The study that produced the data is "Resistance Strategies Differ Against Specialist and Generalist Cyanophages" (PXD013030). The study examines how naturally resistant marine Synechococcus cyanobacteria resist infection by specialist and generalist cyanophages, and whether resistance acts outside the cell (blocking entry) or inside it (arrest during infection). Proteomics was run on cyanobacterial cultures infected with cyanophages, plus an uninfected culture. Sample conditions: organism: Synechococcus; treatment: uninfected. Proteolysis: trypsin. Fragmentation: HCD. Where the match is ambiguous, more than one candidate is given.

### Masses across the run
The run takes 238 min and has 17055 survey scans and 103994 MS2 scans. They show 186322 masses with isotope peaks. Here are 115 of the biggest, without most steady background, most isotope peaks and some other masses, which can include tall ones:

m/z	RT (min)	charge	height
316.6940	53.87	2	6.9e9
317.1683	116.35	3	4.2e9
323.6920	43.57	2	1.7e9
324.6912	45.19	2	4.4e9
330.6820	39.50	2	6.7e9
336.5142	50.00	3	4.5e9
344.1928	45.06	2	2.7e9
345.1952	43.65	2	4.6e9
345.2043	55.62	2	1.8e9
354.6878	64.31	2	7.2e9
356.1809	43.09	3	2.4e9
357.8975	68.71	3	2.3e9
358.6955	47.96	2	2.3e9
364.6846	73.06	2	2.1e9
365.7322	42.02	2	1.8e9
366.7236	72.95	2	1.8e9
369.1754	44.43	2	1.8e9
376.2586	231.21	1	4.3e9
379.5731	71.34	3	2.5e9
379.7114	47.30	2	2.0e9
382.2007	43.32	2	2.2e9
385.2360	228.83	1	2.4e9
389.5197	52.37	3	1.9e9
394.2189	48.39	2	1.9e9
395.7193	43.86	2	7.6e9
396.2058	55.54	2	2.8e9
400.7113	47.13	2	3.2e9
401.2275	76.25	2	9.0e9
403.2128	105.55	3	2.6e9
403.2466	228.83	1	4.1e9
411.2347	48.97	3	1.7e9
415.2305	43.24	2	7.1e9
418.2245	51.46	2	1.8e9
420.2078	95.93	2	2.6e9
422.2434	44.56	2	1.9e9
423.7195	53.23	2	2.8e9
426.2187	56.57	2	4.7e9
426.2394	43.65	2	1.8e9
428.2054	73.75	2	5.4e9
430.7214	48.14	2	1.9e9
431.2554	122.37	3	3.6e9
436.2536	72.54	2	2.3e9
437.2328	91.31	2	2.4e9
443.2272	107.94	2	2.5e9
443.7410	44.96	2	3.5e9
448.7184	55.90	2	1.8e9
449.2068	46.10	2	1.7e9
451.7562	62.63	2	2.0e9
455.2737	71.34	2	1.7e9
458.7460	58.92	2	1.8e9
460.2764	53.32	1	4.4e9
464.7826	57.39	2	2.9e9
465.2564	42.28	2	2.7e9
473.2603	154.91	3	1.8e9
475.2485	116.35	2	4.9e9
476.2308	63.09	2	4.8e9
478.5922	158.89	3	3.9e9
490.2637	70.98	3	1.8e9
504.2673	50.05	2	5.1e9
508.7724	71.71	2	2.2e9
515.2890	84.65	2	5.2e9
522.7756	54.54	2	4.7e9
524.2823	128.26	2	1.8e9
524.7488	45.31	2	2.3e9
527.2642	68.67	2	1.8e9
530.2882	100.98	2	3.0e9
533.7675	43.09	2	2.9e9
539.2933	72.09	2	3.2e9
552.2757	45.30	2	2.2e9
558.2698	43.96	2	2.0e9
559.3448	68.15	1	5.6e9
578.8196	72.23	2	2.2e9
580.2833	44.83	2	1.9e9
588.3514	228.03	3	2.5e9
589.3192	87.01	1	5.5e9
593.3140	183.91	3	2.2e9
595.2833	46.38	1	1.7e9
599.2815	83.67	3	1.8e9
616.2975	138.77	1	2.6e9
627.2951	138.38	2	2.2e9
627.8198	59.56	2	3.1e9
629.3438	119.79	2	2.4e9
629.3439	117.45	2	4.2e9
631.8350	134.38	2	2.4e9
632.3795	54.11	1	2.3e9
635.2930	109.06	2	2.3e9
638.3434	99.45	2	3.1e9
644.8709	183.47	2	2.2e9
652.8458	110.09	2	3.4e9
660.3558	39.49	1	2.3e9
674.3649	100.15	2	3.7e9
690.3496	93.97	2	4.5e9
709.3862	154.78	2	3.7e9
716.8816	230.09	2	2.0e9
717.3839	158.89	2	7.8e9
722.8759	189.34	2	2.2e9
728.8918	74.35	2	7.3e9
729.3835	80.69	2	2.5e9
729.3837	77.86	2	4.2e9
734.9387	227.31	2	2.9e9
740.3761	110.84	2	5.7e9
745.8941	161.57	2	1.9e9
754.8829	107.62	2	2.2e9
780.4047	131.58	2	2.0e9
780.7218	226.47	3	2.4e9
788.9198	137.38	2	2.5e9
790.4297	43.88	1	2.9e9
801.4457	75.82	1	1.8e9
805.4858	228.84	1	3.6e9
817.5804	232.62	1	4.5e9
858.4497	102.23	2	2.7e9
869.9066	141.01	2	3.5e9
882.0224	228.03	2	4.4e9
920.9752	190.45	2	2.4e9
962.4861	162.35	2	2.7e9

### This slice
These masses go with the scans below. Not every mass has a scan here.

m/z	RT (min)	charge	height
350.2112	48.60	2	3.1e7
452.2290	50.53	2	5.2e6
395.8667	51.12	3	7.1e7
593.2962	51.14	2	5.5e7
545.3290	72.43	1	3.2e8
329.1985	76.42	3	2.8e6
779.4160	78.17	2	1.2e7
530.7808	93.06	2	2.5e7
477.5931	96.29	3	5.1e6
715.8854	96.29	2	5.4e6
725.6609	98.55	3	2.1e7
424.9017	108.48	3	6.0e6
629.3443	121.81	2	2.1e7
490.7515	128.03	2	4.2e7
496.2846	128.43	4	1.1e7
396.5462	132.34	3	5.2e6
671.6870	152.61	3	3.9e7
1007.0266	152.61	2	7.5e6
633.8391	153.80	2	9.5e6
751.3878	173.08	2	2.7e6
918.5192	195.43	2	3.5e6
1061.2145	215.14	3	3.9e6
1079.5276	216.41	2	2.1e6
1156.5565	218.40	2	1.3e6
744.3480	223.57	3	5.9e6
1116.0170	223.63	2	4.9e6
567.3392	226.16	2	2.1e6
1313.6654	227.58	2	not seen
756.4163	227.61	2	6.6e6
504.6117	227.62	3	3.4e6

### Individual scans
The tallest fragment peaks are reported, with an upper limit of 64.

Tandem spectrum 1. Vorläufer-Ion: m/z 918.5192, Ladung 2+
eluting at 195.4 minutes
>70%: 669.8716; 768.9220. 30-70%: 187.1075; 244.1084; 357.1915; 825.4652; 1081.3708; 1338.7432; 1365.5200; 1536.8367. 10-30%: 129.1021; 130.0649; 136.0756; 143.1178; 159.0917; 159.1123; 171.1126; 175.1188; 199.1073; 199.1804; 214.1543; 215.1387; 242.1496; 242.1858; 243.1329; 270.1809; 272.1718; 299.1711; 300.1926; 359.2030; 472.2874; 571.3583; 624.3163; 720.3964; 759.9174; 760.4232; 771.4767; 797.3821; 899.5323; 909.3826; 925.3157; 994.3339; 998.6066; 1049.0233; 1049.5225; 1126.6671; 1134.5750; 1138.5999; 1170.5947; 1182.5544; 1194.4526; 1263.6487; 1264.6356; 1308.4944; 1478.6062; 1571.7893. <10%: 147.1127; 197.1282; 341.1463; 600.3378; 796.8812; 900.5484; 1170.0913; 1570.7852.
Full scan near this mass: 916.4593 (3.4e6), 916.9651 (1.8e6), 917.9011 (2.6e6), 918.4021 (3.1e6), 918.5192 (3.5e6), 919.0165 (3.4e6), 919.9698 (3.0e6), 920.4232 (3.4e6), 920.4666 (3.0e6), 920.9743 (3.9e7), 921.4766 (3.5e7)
Fragment ions:
y1 +R: 175.1188
y2 +P: 272.1718
y3 +S: 359.2030
y4 +L: 472.2874
y5 +V: 571.3583
y7 +SI: 771.4767
y8 +Q: 899.5323
y9 +V: 998.6066
y10 +Q: 1126.6671
y12 +PD: 1338.7432
y12++: 669.8716
y13++ +T: 720.3964
y14 +P: 1536.8367
y14++: 768.9220
y15++ +L: 825.4652
b2 +SV: 187.1075
b3 +L: 300.1926
y14-H2O++: 759.9174
b11-H2O: 1134.5750
a2: 159.1123
internal PT-CO: 171.1126
internal PT: 199.1073
internal PDQ: 341.1463
y14-H2O++ 13C: 760.4232
Candidate: SVLPTPDQVQSIVLSPR - secure

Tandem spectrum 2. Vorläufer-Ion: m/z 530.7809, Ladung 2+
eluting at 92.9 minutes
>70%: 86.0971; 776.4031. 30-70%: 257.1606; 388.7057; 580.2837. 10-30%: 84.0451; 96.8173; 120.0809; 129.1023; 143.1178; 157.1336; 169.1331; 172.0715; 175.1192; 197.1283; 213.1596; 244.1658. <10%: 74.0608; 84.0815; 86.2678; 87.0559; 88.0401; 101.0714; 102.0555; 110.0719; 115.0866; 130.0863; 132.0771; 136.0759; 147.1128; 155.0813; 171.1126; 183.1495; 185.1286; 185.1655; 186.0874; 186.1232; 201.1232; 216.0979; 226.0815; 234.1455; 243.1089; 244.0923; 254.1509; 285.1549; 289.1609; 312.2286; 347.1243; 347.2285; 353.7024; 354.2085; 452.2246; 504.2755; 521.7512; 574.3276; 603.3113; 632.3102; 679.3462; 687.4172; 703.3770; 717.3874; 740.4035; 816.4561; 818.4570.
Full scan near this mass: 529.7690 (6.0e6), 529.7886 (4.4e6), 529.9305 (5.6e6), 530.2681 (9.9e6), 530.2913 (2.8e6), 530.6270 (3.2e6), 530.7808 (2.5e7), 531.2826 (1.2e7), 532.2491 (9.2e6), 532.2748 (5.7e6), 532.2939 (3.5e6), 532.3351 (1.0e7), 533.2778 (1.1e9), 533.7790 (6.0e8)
Fragment ions:
y1 +R: 175.1192
y5: 574.3276
y6 +I: 687.4172
y7 +M: 818.4570
b2 +NQ: 243.1089
b2-NH3: 226.0815
a1: 87.0559
Imm-T: 74.0608
Imm-Q-NH3: 84.0451
Imm-L/I: 86.0971
Imm-Q: 101.0714
Candidate: NQMITANLR - secure

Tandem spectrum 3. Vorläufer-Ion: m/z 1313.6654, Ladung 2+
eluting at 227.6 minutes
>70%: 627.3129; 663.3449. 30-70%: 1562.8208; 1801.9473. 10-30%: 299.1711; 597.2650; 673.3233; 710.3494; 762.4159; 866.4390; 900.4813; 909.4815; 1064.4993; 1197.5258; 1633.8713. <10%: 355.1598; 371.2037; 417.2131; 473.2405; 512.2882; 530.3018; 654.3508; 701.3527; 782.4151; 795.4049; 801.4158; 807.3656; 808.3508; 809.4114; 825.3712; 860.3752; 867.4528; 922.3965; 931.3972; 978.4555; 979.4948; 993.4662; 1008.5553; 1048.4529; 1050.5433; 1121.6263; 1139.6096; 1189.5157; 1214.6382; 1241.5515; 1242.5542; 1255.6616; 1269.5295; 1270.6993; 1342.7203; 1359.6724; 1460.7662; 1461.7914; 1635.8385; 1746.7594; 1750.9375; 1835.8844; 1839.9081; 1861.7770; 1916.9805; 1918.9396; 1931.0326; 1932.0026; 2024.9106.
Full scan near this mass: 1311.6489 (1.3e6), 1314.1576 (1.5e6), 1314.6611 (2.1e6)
Fragment ions:
y5: 663.3449
y6 +V: 762.4159
y7 +F: 909.4815
y8 +V: 1008.5553
y9 +L: 1121.6263
y14: 1562.8208
y15 +A: 1633.8713
y17 +PA: 1801.9473
y18 +D: 1916.9805
y23++: 1214.6382
b6: 597.2650
b7 +L: 710.3494
b8 +D: 825.3712
b10 +PA: 993.4662
b11 +A: 1064.4993
b8-H2O: 807.3656
b8-NH3: 808.3508
internal DPAA: 355.1598
internal PFLD: 473.2405
internal PGPFL: 512.2882
internal PGPFLD: 627.3129
Candidate: (pyro)-QSPGPFLDPAAPGTADLVFVPYVER - probable

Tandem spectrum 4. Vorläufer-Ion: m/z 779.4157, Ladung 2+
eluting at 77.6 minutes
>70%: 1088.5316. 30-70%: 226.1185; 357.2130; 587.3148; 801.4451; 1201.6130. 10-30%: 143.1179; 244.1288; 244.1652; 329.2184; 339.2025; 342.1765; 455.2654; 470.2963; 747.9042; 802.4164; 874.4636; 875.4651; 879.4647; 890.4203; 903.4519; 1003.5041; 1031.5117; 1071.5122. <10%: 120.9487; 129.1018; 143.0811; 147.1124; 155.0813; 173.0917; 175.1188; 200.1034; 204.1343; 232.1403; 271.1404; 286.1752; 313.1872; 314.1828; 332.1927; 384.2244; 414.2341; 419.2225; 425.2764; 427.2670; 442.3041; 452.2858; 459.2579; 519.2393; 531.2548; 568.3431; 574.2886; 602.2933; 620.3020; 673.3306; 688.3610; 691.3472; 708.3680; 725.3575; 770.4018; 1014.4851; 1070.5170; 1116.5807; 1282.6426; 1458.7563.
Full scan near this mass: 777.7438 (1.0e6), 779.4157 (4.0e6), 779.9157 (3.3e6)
Fragment ions:
y1 +K: 147.1124
y4 +GGA: 332.1927
y5 +S: 419.2225
y7 +PA: 587.3148
y8 +T: 688.3610
y10 +TN: 903.4519
y11 +Q: 1031.5117
y12 +G: 1088.5316
y13 +I: 1201.6130
b2 +AT: 173.0917
b3 +A: 244.1288
b4 +L: 357.2130
b5 +I: 470.2963
y1-H2O: 129.1018
y4-H2O: 314.1828
y11-NH3: 1014.4851
y12-H2O: 1070.5170
y12-NH3: 1071.5122
b2-H2O: 155.0813
b3-H2O: 226.1185
b4-H2O: 339.2025
b5-H2O: 452.2858
a4: 329.2184
a5: 442.3041
parent-H2O++: 770.4018
internal TAL: 286.1752
Candidate: ATALIGQTNTPASGGAK - secure

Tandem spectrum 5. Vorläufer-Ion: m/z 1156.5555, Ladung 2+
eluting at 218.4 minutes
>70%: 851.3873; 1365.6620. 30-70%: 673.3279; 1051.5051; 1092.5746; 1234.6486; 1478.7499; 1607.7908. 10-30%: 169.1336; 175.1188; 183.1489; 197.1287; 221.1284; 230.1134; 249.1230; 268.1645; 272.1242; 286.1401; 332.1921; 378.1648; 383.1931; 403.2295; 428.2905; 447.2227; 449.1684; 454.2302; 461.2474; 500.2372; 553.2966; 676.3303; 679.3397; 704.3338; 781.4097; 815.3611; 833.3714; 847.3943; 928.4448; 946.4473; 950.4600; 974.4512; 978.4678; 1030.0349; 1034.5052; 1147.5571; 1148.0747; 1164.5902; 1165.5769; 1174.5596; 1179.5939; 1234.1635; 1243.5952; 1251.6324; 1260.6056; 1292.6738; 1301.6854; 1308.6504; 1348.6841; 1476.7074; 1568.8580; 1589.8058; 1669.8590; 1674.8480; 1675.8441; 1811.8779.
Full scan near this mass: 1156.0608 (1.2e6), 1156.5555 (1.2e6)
Fragment ions: no ion series assigned
Candidate: no confident match

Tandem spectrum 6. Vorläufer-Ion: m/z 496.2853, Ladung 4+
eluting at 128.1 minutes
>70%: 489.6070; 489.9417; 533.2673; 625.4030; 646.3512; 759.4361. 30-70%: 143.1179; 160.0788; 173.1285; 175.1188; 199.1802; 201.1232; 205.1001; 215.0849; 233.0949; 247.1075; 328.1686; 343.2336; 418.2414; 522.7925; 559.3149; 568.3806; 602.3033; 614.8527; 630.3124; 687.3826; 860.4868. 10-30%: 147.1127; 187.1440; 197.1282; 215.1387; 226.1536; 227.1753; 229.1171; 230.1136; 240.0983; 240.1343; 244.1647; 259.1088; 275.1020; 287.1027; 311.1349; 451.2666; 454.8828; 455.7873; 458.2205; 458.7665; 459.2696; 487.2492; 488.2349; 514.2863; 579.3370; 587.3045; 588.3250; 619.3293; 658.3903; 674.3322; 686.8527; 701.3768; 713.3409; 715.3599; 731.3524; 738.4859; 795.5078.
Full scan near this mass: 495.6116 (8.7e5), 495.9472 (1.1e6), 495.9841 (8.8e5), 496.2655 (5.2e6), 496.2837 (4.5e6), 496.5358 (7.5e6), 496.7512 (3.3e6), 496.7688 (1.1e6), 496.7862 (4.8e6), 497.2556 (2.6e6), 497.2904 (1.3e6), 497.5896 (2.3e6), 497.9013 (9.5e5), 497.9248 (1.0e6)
Fragment ions:
y1 +K: 147.1127
y3 +PV: 343.2336
y5 +PK: 568.3806
y7 +GI: 738.4859
y9++ +TA: 455.7873
b6: 731.3524
b10++: 587.3045
b2-H2O: 240.1343
b6-H2O: 713.3409
Candidate: (cam)-VTKEESIDLTAGIPKPVK - outside chance; or VTK(cam)EESIDLTAGIPKPVK - outside chance; or VTKEESIDLTAGIPK(cam)PVK - outside chance
The fragments leave the site open.

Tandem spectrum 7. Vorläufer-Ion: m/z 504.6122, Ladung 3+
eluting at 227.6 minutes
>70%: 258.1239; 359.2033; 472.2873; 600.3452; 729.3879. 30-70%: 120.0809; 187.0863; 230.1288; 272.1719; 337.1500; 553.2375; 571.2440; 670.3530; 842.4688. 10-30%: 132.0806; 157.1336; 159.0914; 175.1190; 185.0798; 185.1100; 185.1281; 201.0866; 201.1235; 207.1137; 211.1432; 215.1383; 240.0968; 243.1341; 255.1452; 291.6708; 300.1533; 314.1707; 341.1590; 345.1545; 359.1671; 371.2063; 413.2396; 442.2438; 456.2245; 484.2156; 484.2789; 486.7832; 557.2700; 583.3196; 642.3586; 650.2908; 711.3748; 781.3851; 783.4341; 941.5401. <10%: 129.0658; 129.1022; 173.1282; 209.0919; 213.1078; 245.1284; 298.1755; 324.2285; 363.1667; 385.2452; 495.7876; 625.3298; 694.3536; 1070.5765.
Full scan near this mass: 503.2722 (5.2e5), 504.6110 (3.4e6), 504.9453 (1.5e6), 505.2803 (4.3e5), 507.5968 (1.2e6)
Fragment ions:
y1 +R: 175.1190
y2 +P: 272.1719
y3 +S: 359.2033
y4 +L: 472.2873
y5 +Q: 600.3452
y6 +E: 729.3879
y7 +L: 842.4688
y8 +V: 941.5401
y9 +E: 1070.5765
b2 +AW: 258.1239
b3 +I: 371.2063
b4 +A: 442.2438
b6 +EV: 670.3530
b7 +L: 783.4341
y2-NH3: 255.1452
y5-NH3: 583.3196
y5-H2O++: 291.6708
y6-H2O: 711.3748
a2: 230.1288
a6: 642.3586
internal IA-CO: 157.1336
internal LS-CO: 173.1282
internal IA: 185.1281
internal AE: 201.0866
internal LS: 201.1235
internal LE-CO: 215.1383
internal LE: 243.1341
internal LSP: 298.1755
internal AEV: 300.1533
internal IAE: 314.1707
internal IAEV: 413.2396
internal LEQL: 484.2789
Imm-W: 159.0914
Candidate: AWIAEVLEQLSPR - secure

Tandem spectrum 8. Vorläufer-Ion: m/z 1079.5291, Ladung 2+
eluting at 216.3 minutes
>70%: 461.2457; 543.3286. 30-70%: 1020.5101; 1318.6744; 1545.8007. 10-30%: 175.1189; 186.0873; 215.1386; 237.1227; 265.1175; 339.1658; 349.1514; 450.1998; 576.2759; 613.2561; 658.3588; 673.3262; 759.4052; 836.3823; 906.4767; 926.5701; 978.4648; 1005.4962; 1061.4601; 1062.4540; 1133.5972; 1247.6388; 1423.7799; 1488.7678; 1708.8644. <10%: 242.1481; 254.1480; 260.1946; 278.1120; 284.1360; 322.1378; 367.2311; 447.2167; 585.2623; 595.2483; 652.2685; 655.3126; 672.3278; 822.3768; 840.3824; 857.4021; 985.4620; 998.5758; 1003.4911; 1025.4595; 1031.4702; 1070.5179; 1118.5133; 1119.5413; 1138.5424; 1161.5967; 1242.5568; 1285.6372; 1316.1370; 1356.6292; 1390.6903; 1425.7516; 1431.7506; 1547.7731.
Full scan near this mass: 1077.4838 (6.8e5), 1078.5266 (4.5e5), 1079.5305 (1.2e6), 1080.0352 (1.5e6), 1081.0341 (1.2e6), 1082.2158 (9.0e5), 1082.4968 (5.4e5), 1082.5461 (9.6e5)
Fragment ions:
y2 +IK: 260.1946
y4 +PW: 543.3286
y5 +D: 658.3588
y6 +T: 759.4052
y7 +F: 906.4767
y8 +N: 1020.5101
y9 +L: 1133.5972
y10 +N: 1247.6388
y11 +A: 1318.6744
y12 +L: 1431.7506
y13 +G: 1488.7678
y14 +G: 1545.8007
y15 +Y: 1708.8644
b2 +TY: 265.1175
b3 +G: 322.1378
b4 +Q: 450.1998
b5 +Y: 613.2561
b8 +GGL: 840.3824
b10 +AN: 1025.4595
b11 +L: 1138.5424
y8-NH3: 1003.4911
b5-H2O: 595.2483
b6-H2O: 652.2685
b8-H2O: 822.3768
a2: 237.1227
a5: 585.2623
parent-H2O++: 1070.5179
internal GQ: 186.0873
internal GLA: 242.1481
internal YGG: 278.1120
internal PW: 284.1360
internal YGQ: 349.1514
Candidate: TYGQYGGLANLNFTDPWIK - secure

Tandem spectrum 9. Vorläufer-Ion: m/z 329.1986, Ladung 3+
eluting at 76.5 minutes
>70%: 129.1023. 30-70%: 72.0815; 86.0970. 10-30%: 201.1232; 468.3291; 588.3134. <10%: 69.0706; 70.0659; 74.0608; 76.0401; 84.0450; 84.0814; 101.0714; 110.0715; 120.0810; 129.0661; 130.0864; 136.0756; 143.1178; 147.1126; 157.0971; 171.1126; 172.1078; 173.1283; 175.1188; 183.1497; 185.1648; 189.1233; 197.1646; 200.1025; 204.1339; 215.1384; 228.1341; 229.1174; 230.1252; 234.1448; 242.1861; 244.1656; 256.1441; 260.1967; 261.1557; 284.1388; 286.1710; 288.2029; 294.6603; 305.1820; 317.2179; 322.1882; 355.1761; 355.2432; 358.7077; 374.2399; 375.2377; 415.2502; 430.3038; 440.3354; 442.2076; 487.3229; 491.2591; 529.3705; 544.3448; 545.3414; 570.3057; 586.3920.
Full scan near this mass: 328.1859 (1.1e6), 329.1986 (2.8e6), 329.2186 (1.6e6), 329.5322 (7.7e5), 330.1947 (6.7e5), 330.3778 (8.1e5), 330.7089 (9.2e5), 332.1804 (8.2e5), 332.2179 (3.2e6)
Fragment ions:
y1 +K: 147.1126
y1++: 74.0608
y2 +S: 234.1448
y3 +A: 305.1820
y4 +W: 491.2591
y5 +P: 588.3134
y5++: 294.6603
y6++ +K: 358.7077
y7++ +L: 415.2502
b2 +GV: 157.0971
y1-NH3: 130.0864
y5-H2O: 570.3057
a2: 129.1023
a3: 242.1861
internal PW-CO: 256.1441
internal PW: 284.1388
internal PWA: 355.1761
internal PWAS: 442.2076
Imm-P: 70.0659
Imm-V: 72.0815
Imm-K-NH3: 84.0814
Imm-L/I: 86.0970
Candidate: GVLKPWASK - secure
Probably mixed in: AGVLGLK/2 at m/z 329.22, with b2 129.0661, b3 228.1341, y2 260.1967, y3 317.2179, y4 430.3038, y5 529.3705, y6 586.3920

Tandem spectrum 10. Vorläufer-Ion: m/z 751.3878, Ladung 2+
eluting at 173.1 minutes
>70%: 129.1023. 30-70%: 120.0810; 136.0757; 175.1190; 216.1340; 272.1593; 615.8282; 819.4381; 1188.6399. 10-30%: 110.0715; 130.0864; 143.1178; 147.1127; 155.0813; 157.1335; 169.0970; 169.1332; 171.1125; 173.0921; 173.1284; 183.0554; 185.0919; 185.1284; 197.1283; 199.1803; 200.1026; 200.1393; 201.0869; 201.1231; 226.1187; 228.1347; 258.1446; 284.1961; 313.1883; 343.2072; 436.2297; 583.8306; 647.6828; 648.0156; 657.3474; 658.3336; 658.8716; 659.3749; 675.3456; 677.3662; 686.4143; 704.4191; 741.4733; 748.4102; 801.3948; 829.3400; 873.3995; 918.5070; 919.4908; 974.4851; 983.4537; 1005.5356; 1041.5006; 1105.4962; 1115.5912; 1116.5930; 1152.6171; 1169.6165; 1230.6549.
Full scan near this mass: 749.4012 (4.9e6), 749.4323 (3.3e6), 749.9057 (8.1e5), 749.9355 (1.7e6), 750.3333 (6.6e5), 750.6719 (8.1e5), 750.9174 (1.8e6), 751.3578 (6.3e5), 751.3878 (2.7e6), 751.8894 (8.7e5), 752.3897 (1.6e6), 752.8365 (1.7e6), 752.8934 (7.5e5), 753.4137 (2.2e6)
Fragment ions:
y1 +R: 175.1190
y9: 1105.4962
b2 +LG: 171.1125
b3 +L: 284.1961
y9-CH4SO: 1041.5006
a2: 143.1178
Imm-Y: 136.0757
Candidate: LGLIYLDTGAM(ox)YR - probable

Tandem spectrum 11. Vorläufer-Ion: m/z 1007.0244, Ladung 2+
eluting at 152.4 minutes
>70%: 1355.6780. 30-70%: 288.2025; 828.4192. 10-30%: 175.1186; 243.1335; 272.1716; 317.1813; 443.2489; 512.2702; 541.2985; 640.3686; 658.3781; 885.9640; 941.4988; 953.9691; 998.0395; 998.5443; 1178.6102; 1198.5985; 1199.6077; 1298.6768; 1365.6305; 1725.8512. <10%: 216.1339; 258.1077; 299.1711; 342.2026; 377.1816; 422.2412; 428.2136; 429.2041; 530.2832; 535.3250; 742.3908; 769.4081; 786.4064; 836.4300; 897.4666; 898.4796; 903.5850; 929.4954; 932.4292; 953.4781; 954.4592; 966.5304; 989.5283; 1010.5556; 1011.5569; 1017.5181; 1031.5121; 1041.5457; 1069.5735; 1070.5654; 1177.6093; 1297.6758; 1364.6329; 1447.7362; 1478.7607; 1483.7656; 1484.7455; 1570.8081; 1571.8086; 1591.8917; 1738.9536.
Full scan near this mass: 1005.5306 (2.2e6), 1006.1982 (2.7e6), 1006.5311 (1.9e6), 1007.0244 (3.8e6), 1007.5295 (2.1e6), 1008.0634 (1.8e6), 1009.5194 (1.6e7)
Fragment ions:
y1 +R: 175.1186
y2 +L: 288.2025
y8: 932.4292
y12: 1355.6780
y13 +K: 1483.7656
y13++: 742.3908
y14 +S: 1570.8081
y15++ +T: 836.4300
y16++ +V: 885.9640
b2 +IE: 243.1335
b3 +V: 342.2026
b4 +T: 443.2489
b5 +S: 530.2832
b6 +K: 658.3781
b16: 1725.8512
b5-H2O: 512.2702
b6-H2O: 640.3686
internal SK: 216.1339
internal TSK-H2O: 299.1711
internal TSK: 317.1813
y14 13C: 1571.8086
Candidate: IEVTSKPQVVEEAEADLR - secure

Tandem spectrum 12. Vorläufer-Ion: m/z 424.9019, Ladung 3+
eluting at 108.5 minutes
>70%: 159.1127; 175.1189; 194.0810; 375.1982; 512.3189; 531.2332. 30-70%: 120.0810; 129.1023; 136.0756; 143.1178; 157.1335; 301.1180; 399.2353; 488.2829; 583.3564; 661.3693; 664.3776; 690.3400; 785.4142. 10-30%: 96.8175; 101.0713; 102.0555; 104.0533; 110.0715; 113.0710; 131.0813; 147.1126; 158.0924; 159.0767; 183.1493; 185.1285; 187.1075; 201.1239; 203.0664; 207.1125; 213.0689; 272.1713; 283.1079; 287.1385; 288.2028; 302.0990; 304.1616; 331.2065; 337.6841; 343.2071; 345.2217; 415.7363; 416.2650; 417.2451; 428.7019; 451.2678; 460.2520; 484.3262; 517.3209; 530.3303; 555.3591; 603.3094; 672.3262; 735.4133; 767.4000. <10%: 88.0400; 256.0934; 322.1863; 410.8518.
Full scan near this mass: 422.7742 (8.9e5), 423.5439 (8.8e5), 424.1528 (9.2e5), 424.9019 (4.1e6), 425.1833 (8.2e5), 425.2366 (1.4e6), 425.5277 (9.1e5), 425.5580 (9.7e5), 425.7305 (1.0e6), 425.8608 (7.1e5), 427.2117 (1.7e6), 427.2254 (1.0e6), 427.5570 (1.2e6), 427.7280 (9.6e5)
Fragment ions:
y1 +R: 175.1189
y2 +E: 304.1616
y3 +A: 375.1982
y4 +L: 488.2829
y5 +D: 603.3094
y6 +S: 690.3400
b3 +RLE: 399.2353
b4 +L: 512.3189
b5 +A: 583.3564
b7 +SD: 785.4142
y1-NH3: 158.0924
y2-NH3: 287.1385
y6-H2O: 672.3262
b7-H2O: 767.4000
a4: 484.3262
a5: 555.3591
Imm-D: 88.0400
Imm-E: 102.0555
Candidate: RLELASDLAER - secure

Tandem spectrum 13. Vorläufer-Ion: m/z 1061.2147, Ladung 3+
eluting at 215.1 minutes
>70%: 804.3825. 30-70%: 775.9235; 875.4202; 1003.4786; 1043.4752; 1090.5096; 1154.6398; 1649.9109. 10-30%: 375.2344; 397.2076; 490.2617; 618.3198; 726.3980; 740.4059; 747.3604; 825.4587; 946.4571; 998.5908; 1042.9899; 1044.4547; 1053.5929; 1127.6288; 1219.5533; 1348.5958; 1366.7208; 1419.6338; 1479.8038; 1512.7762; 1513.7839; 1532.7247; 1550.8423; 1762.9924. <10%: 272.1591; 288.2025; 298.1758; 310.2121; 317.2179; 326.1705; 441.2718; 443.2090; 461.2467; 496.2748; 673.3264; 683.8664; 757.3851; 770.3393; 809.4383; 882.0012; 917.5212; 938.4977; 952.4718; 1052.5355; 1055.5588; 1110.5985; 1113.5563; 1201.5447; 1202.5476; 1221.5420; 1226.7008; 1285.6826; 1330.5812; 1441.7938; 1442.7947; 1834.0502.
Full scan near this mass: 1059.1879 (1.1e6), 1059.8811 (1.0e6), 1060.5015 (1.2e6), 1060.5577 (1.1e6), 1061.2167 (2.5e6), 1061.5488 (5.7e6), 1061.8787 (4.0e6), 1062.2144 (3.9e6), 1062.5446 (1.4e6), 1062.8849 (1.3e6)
Fragment ions:
y2 +LR: 288.2025
y3 +S: 375.2344
y4 +D: 490.2617
y5 +Q: 618.3198
y6 +E: 747.3604
y7 +G: 804.3825
y8 +A: 875.4202
y9 +A: 946.4571
y10 +G: 1003.4786
y11 +S: 1090.5096
y12 +E: 1219.5533
y13 +E: 1348.5958
y14 +A: 1419.6338
y15 +L: 1532.7247
b4: 441.2718
b9: 1053.5929
b10 +T: 1154.6398
b12 +PD: 1366.7208
b12++: 683.8664
b13 +I: 1479.8038
b13++: 740.4059
b14 +A: 1550.8423
b14++: 775.9235
b15 +V: 1649.9109
b15++: 825.4587
b16 +L: 1762.9924
b16++: 882.0012
b17++ +A: 917.5212
y12-H2O: 1201.5447
y13-H2O: 1330.5812
internal PDI: 326.1705
internal PDIA: 397.2076
internal PDIAV: 496.2748
y12-H2O 13C: 1202.5476
Candidate: VVLEVLDRETPDIAVLAEESGAAGEQDSLR - secure

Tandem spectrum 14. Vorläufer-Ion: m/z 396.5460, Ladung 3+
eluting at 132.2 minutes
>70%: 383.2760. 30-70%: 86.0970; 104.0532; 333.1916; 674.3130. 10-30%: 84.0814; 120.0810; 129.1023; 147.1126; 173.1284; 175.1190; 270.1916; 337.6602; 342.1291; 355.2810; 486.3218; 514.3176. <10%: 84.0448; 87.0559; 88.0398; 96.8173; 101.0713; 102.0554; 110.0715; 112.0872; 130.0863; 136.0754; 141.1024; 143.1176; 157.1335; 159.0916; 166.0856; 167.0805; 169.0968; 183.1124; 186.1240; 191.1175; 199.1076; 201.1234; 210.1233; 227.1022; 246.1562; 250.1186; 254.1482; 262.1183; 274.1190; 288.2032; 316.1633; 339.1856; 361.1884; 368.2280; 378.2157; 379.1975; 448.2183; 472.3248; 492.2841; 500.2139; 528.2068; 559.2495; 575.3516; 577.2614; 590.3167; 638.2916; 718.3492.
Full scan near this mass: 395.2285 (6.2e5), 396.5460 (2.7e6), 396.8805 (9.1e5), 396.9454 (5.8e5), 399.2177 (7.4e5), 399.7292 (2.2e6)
Fragment ions:
y1 +K: 147.1126
y2 +W: 333.1916
y3 +D: 448.2183
y4 +E: 577.2614
y5 +P: 674.3130
y5++: 337.6602
b2 +RL: 270.1916
b3 +L: 383.2760
b4 +M: 514.3176
y1-H2O: 129.1023
y1-NH3: 130.0863
y2-NH3: 316.1633
y4-H2O: 559.2495
a3: 355.2810
a4: 486.3218
internal PE-CO: 199.1076
internal PE: 227.1022
internal PED: 342.1291
internal PEDW: 528.2068
Imm-E-H2O: 84.0448
Imm-K-NH3: 84.0814
Imm-L/I: 86.0970
Imm-D: 88.0398
Imm-E: 102.0554
Imm-M: 104.0532
Imm-R-NH3: 112.0872
Imm-W: 159.0916
Candidate: RLLMPEDWK - secure

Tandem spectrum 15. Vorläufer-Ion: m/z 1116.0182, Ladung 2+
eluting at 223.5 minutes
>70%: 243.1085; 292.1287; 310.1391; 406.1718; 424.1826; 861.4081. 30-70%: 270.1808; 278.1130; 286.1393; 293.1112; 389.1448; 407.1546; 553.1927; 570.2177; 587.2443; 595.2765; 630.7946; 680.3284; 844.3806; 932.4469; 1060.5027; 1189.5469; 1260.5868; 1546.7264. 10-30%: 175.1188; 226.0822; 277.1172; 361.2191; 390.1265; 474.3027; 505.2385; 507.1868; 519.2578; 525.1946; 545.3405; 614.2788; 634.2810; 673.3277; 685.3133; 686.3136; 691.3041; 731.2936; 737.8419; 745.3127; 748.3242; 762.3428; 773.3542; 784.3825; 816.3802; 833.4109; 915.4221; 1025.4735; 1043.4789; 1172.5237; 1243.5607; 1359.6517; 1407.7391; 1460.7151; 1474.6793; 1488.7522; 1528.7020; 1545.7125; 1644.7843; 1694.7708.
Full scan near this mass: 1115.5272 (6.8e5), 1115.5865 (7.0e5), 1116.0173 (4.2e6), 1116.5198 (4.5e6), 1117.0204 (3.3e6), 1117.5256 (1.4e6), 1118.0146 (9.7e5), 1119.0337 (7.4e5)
Fragment ions:
y2 +QY: 310.1391
y3 +N: 424.1826
y4 +Y: 587.2443
y5 +V: 686.3136
b5: 519.2578
b6 +D: 634.2810
b7 +Q: 762.3428
b8 +V: 861.4081
b9 +A: 932.4469
b10 +Q: 1060.5027
b11 +E: 1189.5469
b12 +A: 1260.5868
b13 +V: 1359.6517
b14 +D: 1474.6793
b15 +A: 1545.7125
b16 +V: 1644.7843
y2-H2O: 292.1287
y2-NH3: 293.1112
y3-H2O: 406.1718
y3-NH3: 407.1546
y4-NH3: 570.2177
y15-H2O: 1694.7708
b7-NH3: 745.3127
b8-NH3: 844.3806
b9-NH3: 915.4221
b10-NH3: 1043.4789
b11-NH3: 1172.5237
b12-NH3: 1243.5607
b15-NH3: 1528.7020
a8: 833.4109
internal NQ: 243.1085
internal NY: 278.1130
internal AVD: 286.1393
internal VYNQ: 505.2385
b15 13C: 1546.7264
Candidate: LAGNYDQVAQEAVDAVYNQY - secure

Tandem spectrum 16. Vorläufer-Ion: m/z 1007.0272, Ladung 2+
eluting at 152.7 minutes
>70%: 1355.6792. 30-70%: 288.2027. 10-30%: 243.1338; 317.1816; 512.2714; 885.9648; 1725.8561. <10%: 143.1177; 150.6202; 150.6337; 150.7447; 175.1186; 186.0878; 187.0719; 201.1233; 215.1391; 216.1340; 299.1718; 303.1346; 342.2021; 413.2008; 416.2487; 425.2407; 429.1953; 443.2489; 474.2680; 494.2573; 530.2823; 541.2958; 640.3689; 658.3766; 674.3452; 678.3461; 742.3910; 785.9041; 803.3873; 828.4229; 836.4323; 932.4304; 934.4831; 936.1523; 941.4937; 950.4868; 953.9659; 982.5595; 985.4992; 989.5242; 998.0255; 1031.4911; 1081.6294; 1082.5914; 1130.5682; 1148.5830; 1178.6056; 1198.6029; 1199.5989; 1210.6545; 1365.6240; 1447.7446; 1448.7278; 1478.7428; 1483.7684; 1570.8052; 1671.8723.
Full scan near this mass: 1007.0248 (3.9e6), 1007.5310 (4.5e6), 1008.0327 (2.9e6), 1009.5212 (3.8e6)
The same precursor as scan 11 and at about the same time. Recurring here: that scan's y2, y8, y12, y13, y13++, y14, y15++ and y16++.
Fragment ions:
y1 +R: 175.1186
y2 +L: 288.2027
y4 +AD: 474.2680
y6 +AE: 674.3452
y7 +E: 803.3873
y8 +E: 932.4304
y9 +V: 1031.4911
y10 +V: 1130.5682
y12 +PQ: 1355.6792
y12++: 678.3461
y13 +K: 1483.7684
y13++: 742.3910
y14 +S: 1570.8052
y14++: 785.9041
y15 +T: 1671.8723
y15++: 836.4323
y16++ +V: 885.9648
y17++ +E: 950.4868
b2 +IE: 243.1338
b3 +V: 342.2021
b4 +T: 443.2489
b5 +S: 530.2823
b6 +K: 658.3766
b9 +PQV: 982.5595
b10 +V: 1081.6294
b11 +E: 1210.6545
b16: 1725.8561
b4-H2O: 425.2407
b5-H2O: 512.2714
b6-H2O: 640.3689
a2: 215.1391
parent-H2O++: 998.0255
internal AD: 187.0719
internal VT: 201.1233
internal SK: 216.1340
internal TSK-H2O: 299.1718
internal TSK: 317.1816
internal VTSK: 416.2487
internal VEEA: 429.1953
Candidate: IEVTSKPQVVEEAEADLR - secure

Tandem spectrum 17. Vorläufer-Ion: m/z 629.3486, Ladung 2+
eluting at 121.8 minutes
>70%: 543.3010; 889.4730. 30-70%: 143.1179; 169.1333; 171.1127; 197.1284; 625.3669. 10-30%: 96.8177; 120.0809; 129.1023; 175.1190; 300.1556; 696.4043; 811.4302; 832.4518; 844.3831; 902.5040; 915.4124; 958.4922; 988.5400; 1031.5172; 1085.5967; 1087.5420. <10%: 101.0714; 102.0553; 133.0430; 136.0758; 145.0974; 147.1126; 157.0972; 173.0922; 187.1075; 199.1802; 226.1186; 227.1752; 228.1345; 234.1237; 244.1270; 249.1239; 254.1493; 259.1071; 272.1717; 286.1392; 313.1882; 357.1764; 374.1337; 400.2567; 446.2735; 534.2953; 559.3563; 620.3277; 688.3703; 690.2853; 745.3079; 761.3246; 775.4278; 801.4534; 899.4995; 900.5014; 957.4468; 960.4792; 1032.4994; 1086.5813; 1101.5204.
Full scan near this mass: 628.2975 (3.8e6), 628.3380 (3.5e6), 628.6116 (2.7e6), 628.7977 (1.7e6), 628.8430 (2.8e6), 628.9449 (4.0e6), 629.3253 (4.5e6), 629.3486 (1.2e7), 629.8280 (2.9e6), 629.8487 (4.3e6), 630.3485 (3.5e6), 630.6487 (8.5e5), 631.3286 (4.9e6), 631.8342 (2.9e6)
Fragment ions:
y1 +R: 175.1190
y4 +ASL: 446.2735
y5 +L: 559.3563
y7 +SE: 775.4278
y8 +G: 832.4518
y9 +G: 889.4730
y10 +V: 988.5400
y11 +P: 1085.5967
y11++: 543.3010
b2 +TA: 173.0922
y11-H2O++: 534.2953
a2: 145.0974
internal PVG: 254.1493
Imm-E: 102.0553
Candidate: TAPVGGSELASLR - probable

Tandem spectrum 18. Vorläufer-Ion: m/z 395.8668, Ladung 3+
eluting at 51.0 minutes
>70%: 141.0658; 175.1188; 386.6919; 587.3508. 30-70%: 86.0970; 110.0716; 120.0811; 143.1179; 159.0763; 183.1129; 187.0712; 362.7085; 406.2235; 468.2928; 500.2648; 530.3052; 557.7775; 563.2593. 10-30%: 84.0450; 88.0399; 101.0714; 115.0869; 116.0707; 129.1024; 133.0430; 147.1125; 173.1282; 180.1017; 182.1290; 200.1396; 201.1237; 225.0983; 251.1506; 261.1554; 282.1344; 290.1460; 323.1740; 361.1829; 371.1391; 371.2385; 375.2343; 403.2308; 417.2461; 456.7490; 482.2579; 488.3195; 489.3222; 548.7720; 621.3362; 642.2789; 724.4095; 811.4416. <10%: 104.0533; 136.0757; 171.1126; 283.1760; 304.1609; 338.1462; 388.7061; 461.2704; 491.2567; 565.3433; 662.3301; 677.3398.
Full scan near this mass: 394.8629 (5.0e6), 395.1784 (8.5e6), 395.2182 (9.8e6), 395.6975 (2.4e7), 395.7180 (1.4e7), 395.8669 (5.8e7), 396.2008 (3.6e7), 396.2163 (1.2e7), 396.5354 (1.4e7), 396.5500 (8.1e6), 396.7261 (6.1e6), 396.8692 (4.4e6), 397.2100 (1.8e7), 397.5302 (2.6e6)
Fragment ions:
y1 +R: 175.1188
y2 +E: 304.1609
y3 +I: 417.2461
y5 +GI: 587.3508
y6 +H: 724.4095
y6++: 362.7085
y7 +S: 811.4416
y7++: 406.2235
y8++ +T: 456.7490
y9++ +S: 500.2648
y10++ +D: 557.7775
b2 +AD: 187.0712
y9-H2O++: 491.2567
y10-H2O++: 548.7720
a2: 159.0763
internal GI-CO: 143.1179
internal GI: 171.1126
internal SH: 225.0983
Imm-E-H2O: 84.0450
Imm-L/I: 86.0970
Imm-D: 88.0399
Imm-H: 110.0716
Candidate: ADSTSHGIIER - secure

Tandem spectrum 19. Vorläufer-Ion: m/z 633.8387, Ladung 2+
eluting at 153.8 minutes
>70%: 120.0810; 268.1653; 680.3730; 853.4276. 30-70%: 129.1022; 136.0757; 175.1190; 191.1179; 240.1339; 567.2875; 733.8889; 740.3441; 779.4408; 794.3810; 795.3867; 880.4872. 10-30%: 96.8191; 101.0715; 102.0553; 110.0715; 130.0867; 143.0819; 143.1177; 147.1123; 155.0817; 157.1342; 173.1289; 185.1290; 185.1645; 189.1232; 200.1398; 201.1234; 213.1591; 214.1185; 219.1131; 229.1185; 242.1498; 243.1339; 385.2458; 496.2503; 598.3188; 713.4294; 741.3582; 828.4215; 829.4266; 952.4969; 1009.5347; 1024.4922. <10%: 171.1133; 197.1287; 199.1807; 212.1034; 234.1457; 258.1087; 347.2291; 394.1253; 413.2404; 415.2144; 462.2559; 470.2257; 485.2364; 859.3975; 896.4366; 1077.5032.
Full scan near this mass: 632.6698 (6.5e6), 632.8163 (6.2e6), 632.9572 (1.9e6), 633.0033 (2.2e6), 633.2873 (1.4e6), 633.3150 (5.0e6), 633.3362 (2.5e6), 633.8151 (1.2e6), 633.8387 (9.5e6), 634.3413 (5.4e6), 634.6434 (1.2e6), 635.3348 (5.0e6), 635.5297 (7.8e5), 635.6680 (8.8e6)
Fragment ions:
y1 +R: 175.1190
y4 +ASY: 496.2503
y5 +A: 567.2875
y6 +I: 680.3730
y7 +V: 779.4408
y8 +T: 880.4872
y9 +E: 1009.5347
b3-H2O: 240.1339
b5-H2O: 470.2257
internal TVIA: 385.2458
Imm-E: 102.0553
Imm-Y: 136.0757
Candidate: GSLETVIAASYR - secure

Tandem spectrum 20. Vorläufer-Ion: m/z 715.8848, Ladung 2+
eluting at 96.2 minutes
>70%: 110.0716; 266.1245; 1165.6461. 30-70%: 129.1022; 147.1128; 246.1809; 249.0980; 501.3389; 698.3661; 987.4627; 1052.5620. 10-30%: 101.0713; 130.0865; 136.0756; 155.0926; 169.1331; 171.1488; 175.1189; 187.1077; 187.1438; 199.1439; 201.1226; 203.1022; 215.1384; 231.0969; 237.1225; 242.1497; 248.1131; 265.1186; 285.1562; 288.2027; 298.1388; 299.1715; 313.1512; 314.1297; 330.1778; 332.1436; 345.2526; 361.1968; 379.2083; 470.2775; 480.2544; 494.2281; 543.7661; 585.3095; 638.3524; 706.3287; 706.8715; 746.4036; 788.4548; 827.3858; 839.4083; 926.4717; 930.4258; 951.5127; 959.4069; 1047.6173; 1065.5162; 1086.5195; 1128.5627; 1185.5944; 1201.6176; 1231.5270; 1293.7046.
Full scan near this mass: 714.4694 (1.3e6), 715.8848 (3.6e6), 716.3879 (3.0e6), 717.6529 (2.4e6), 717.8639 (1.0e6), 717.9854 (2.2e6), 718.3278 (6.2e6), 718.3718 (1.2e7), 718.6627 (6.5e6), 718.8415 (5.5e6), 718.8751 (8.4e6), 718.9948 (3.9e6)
Fragment ions:
y1 +K: 147.1128
y2 +V: 246.1809
y3 +V: 345.2526
y5 +GV: 501.3389
y8 +ATD: 788.4548
y9 +Y: 951.5127
y10 +T: 1052.5620
y11 +L: 1165.6461
y12 +Q: 1293.7046
b2 +HQ: 266.1245
b3 +L: 379.2083
b4 +T: 480.2544
b8: 930.4258
b9++ +G: 494.2281
b10 +V: 1086.5195
b10++: 543.7661
b11 +V: 1185.5944
y1-H2O: 129.1022
y1-NH3: 130.0865
y12-H2O++: 638.3524
b2-H2O: 248.1131
b2-NH3: 249.0980
b3-H2O: 361.1968
internal VV-CO: 171.1488
internal LT-CO: 187.1438
internal VV: 199.1439
internal LT: 215.1384
internal TY-CO: 237.1225
internal QL: 242.1497
internal TY: 265.1186
Imm-Q: 101.0713
Imm-H: 110.0716
Imm-Y: 136.0756
Candidate: HQLTYATDGVVVK - secure

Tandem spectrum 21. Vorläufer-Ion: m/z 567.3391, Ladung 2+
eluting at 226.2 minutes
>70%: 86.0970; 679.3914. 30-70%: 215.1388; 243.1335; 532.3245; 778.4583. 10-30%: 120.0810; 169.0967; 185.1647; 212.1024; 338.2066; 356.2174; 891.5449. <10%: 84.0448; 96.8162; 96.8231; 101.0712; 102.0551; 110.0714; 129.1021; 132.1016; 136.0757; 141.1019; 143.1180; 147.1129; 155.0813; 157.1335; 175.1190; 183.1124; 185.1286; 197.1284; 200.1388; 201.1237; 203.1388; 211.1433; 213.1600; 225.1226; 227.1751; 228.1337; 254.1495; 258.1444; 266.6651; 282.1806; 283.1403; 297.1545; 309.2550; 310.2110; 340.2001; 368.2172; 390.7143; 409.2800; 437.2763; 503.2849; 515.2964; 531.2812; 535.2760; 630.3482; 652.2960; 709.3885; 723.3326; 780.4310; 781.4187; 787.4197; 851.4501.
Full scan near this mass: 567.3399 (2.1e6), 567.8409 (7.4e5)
Fragment ions:
y1 +R: 175.1190
y4 +PLF: 532.3245
y4++: 266.6651
y5 +F: 679.3914
y5++: 340.2001
y6 +V: 778.4583
y7 +L: 891.5449
b2 +EL: 243.1335
b3 +L: 356.2174
y4-NH3: 515.2964
b2-H2O: 225.1226
b3-H2O: 338.2066
b4-H2O: 437.2763
a1: 102.0551
a2: 215.1388
internal LV-CO: 185.1647
internal PL: 211.1433
internal LV: 213.1600
internal LL: 227.1751
Imm-E-H2O: 84.0448
Imm-L/I: 86.0970
Imm-F: 120.0810
Candidate: ELLVFPLFR - secure

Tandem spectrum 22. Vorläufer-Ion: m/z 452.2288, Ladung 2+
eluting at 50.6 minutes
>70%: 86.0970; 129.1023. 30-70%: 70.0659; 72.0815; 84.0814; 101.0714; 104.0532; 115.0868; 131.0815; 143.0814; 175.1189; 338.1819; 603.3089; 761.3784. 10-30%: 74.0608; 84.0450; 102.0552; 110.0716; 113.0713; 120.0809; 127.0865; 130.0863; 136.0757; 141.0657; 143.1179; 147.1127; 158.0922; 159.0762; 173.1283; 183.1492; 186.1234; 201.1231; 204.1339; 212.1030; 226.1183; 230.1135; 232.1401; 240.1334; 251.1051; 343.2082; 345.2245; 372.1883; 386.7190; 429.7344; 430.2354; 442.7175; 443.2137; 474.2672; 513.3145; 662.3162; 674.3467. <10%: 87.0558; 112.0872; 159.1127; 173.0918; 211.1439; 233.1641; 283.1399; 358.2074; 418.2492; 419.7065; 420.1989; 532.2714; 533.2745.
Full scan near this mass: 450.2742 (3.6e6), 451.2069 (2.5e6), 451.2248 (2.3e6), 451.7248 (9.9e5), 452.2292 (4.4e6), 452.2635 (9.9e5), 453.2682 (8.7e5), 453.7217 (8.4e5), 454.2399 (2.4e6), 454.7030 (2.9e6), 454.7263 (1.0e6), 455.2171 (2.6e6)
Fragment ions:
y1 +R: 175.1189
y2 +G: 232.1401
y3 +L: 345.2245
y4 +E: 474.2672
y5 +E: 603.3089
y6 +A: 674.3467
y7 +S: 761.3784
b2 +AA: 143.0814
b3 +S: 230.1135
y1-NH3: 158.0922
y7-H2O++: 372.1883
b3-H2O: 212.1030
b4-H2O: 283.1399
a2: 115.0868
internal AEEL: 443.2137
Imm-E-H2O: 84.0450
Imm-L/I: 86.0970
Imm-E: 102.0552
Imm-R-NH3: 112.0872
Candidate: AASAEELGR - secure

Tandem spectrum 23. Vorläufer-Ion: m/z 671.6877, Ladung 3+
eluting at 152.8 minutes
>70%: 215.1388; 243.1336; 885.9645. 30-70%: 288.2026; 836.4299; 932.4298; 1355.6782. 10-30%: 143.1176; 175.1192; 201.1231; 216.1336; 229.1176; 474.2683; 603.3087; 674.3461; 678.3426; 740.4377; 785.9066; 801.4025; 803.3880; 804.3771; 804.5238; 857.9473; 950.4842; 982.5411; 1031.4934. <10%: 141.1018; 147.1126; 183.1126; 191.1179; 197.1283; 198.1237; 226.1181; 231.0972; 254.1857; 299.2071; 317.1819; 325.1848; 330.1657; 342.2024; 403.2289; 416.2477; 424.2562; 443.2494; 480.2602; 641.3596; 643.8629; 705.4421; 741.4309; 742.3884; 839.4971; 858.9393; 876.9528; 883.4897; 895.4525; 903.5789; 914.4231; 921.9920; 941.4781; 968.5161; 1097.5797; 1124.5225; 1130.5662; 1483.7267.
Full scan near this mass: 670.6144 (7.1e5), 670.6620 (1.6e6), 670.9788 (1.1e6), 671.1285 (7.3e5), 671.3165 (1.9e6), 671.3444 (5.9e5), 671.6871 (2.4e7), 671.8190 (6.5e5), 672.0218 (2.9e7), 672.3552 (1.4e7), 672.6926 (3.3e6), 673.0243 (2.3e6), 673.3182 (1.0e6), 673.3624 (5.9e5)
The same neutral mass as scan 16, in a different charge state and at about the same time. Recurring here: scan 16's y10, y12, y12++, y13++, y14++, y15++, y16++ and y17++.
Fragment ions:
y1 +R: 175.1192
y2 +L: 288.2026
y3 +D: 403.2289
y4 +A: 474.2683
y5 +E: 603.3087
y6 +A: 674.3461
y7 +E: 803.3880
y8 +E: 932.4298
y9 +V: 1031.4934
y10 +V: 1130.5662
y12 +PQ: 1355.6782
y12++: 678.3426
y13++ +K: 742.3884
y14++ +S: 785.9066
y15++ +T: 836.4299
y16++ +V: 885.9645
y17++ +E: 950.4842
b2 +IE: 243.1336
b3 +V: 342.2024
b4 +T: 443.2494
b8: 883.4897
y8-H2O: 914.4231
y16-H2O++: 876.9528
y17-H2O++: 941.4781
a2: 215.1388
internal VT-H2O: 183.1126
internal PQ-CO: 198.1237
internal VT: 201.1231
internal SK: 216.1336
internal PQ: 226.1181
internal EV: 229.1176
internal TSK: 317.1819
internal PQV: 325.1848
internal EVT: 330.1657
internal VTSK: 416.2477
internal PQVV: 424.2562
Candidate: IEVTSKPQVVEEAEADLR - secure

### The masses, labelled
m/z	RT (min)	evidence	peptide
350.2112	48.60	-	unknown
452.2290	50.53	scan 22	AASAEELGR
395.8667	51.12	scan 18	ADSTSHGIIER
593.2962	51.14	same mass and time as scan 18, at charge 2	ADSTSHGIIER
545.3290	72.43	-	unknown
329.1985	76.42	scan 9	GVLKPWASK
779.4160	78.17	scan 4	ATALIGQTNTPASGGAK
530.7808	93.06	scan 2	NQMITANLR
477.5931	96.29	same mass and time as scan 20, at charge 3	HQLTYATDGVVVK
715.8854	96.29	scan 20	HQLTYATDGVVVK
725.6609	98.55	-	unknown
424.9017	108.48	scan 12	RLELASDLAER
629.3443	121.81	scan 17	TAPVGGSELASLR
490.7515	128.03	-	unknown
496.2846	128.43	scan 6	(cam)-VTKEESIDLTAGIPKPVK (only a guess)
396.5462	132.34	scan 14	RLLMPEDWK
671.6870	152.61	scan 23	IEVTSKPQVVEEAEADLR
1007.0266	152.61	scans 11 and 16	IEVTSKPQVVEEAEADLR
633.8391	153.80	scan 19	GSLETVIAASYR
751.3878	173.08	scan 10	LGLIYLDTGAM(ox)YR
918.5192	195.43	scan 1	SVLPTPDQVQSIVLSPR
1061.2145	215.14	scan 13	VVLEVLDRETPDIAVLAEESGAAGEQDSLR
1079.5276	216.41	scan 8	TYGQYGGLANLNFTDPWIK
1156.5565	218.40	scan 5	unknown
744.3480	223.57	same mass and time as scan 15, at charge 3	LAGNYDQVAQEAVDAVYNQY
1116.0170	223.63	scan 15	LAGNYDQVAQEAVDAVYNQY
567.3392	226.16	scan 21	ELLVFPLFR
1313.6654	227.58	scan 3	(pyro)-QSPGPFLDPAAPGTADLVFVPYVER
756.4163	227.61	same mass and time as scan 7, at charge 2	AWIAEVLEQLSPR
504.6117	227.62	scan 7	AWIAEVLEQLSPR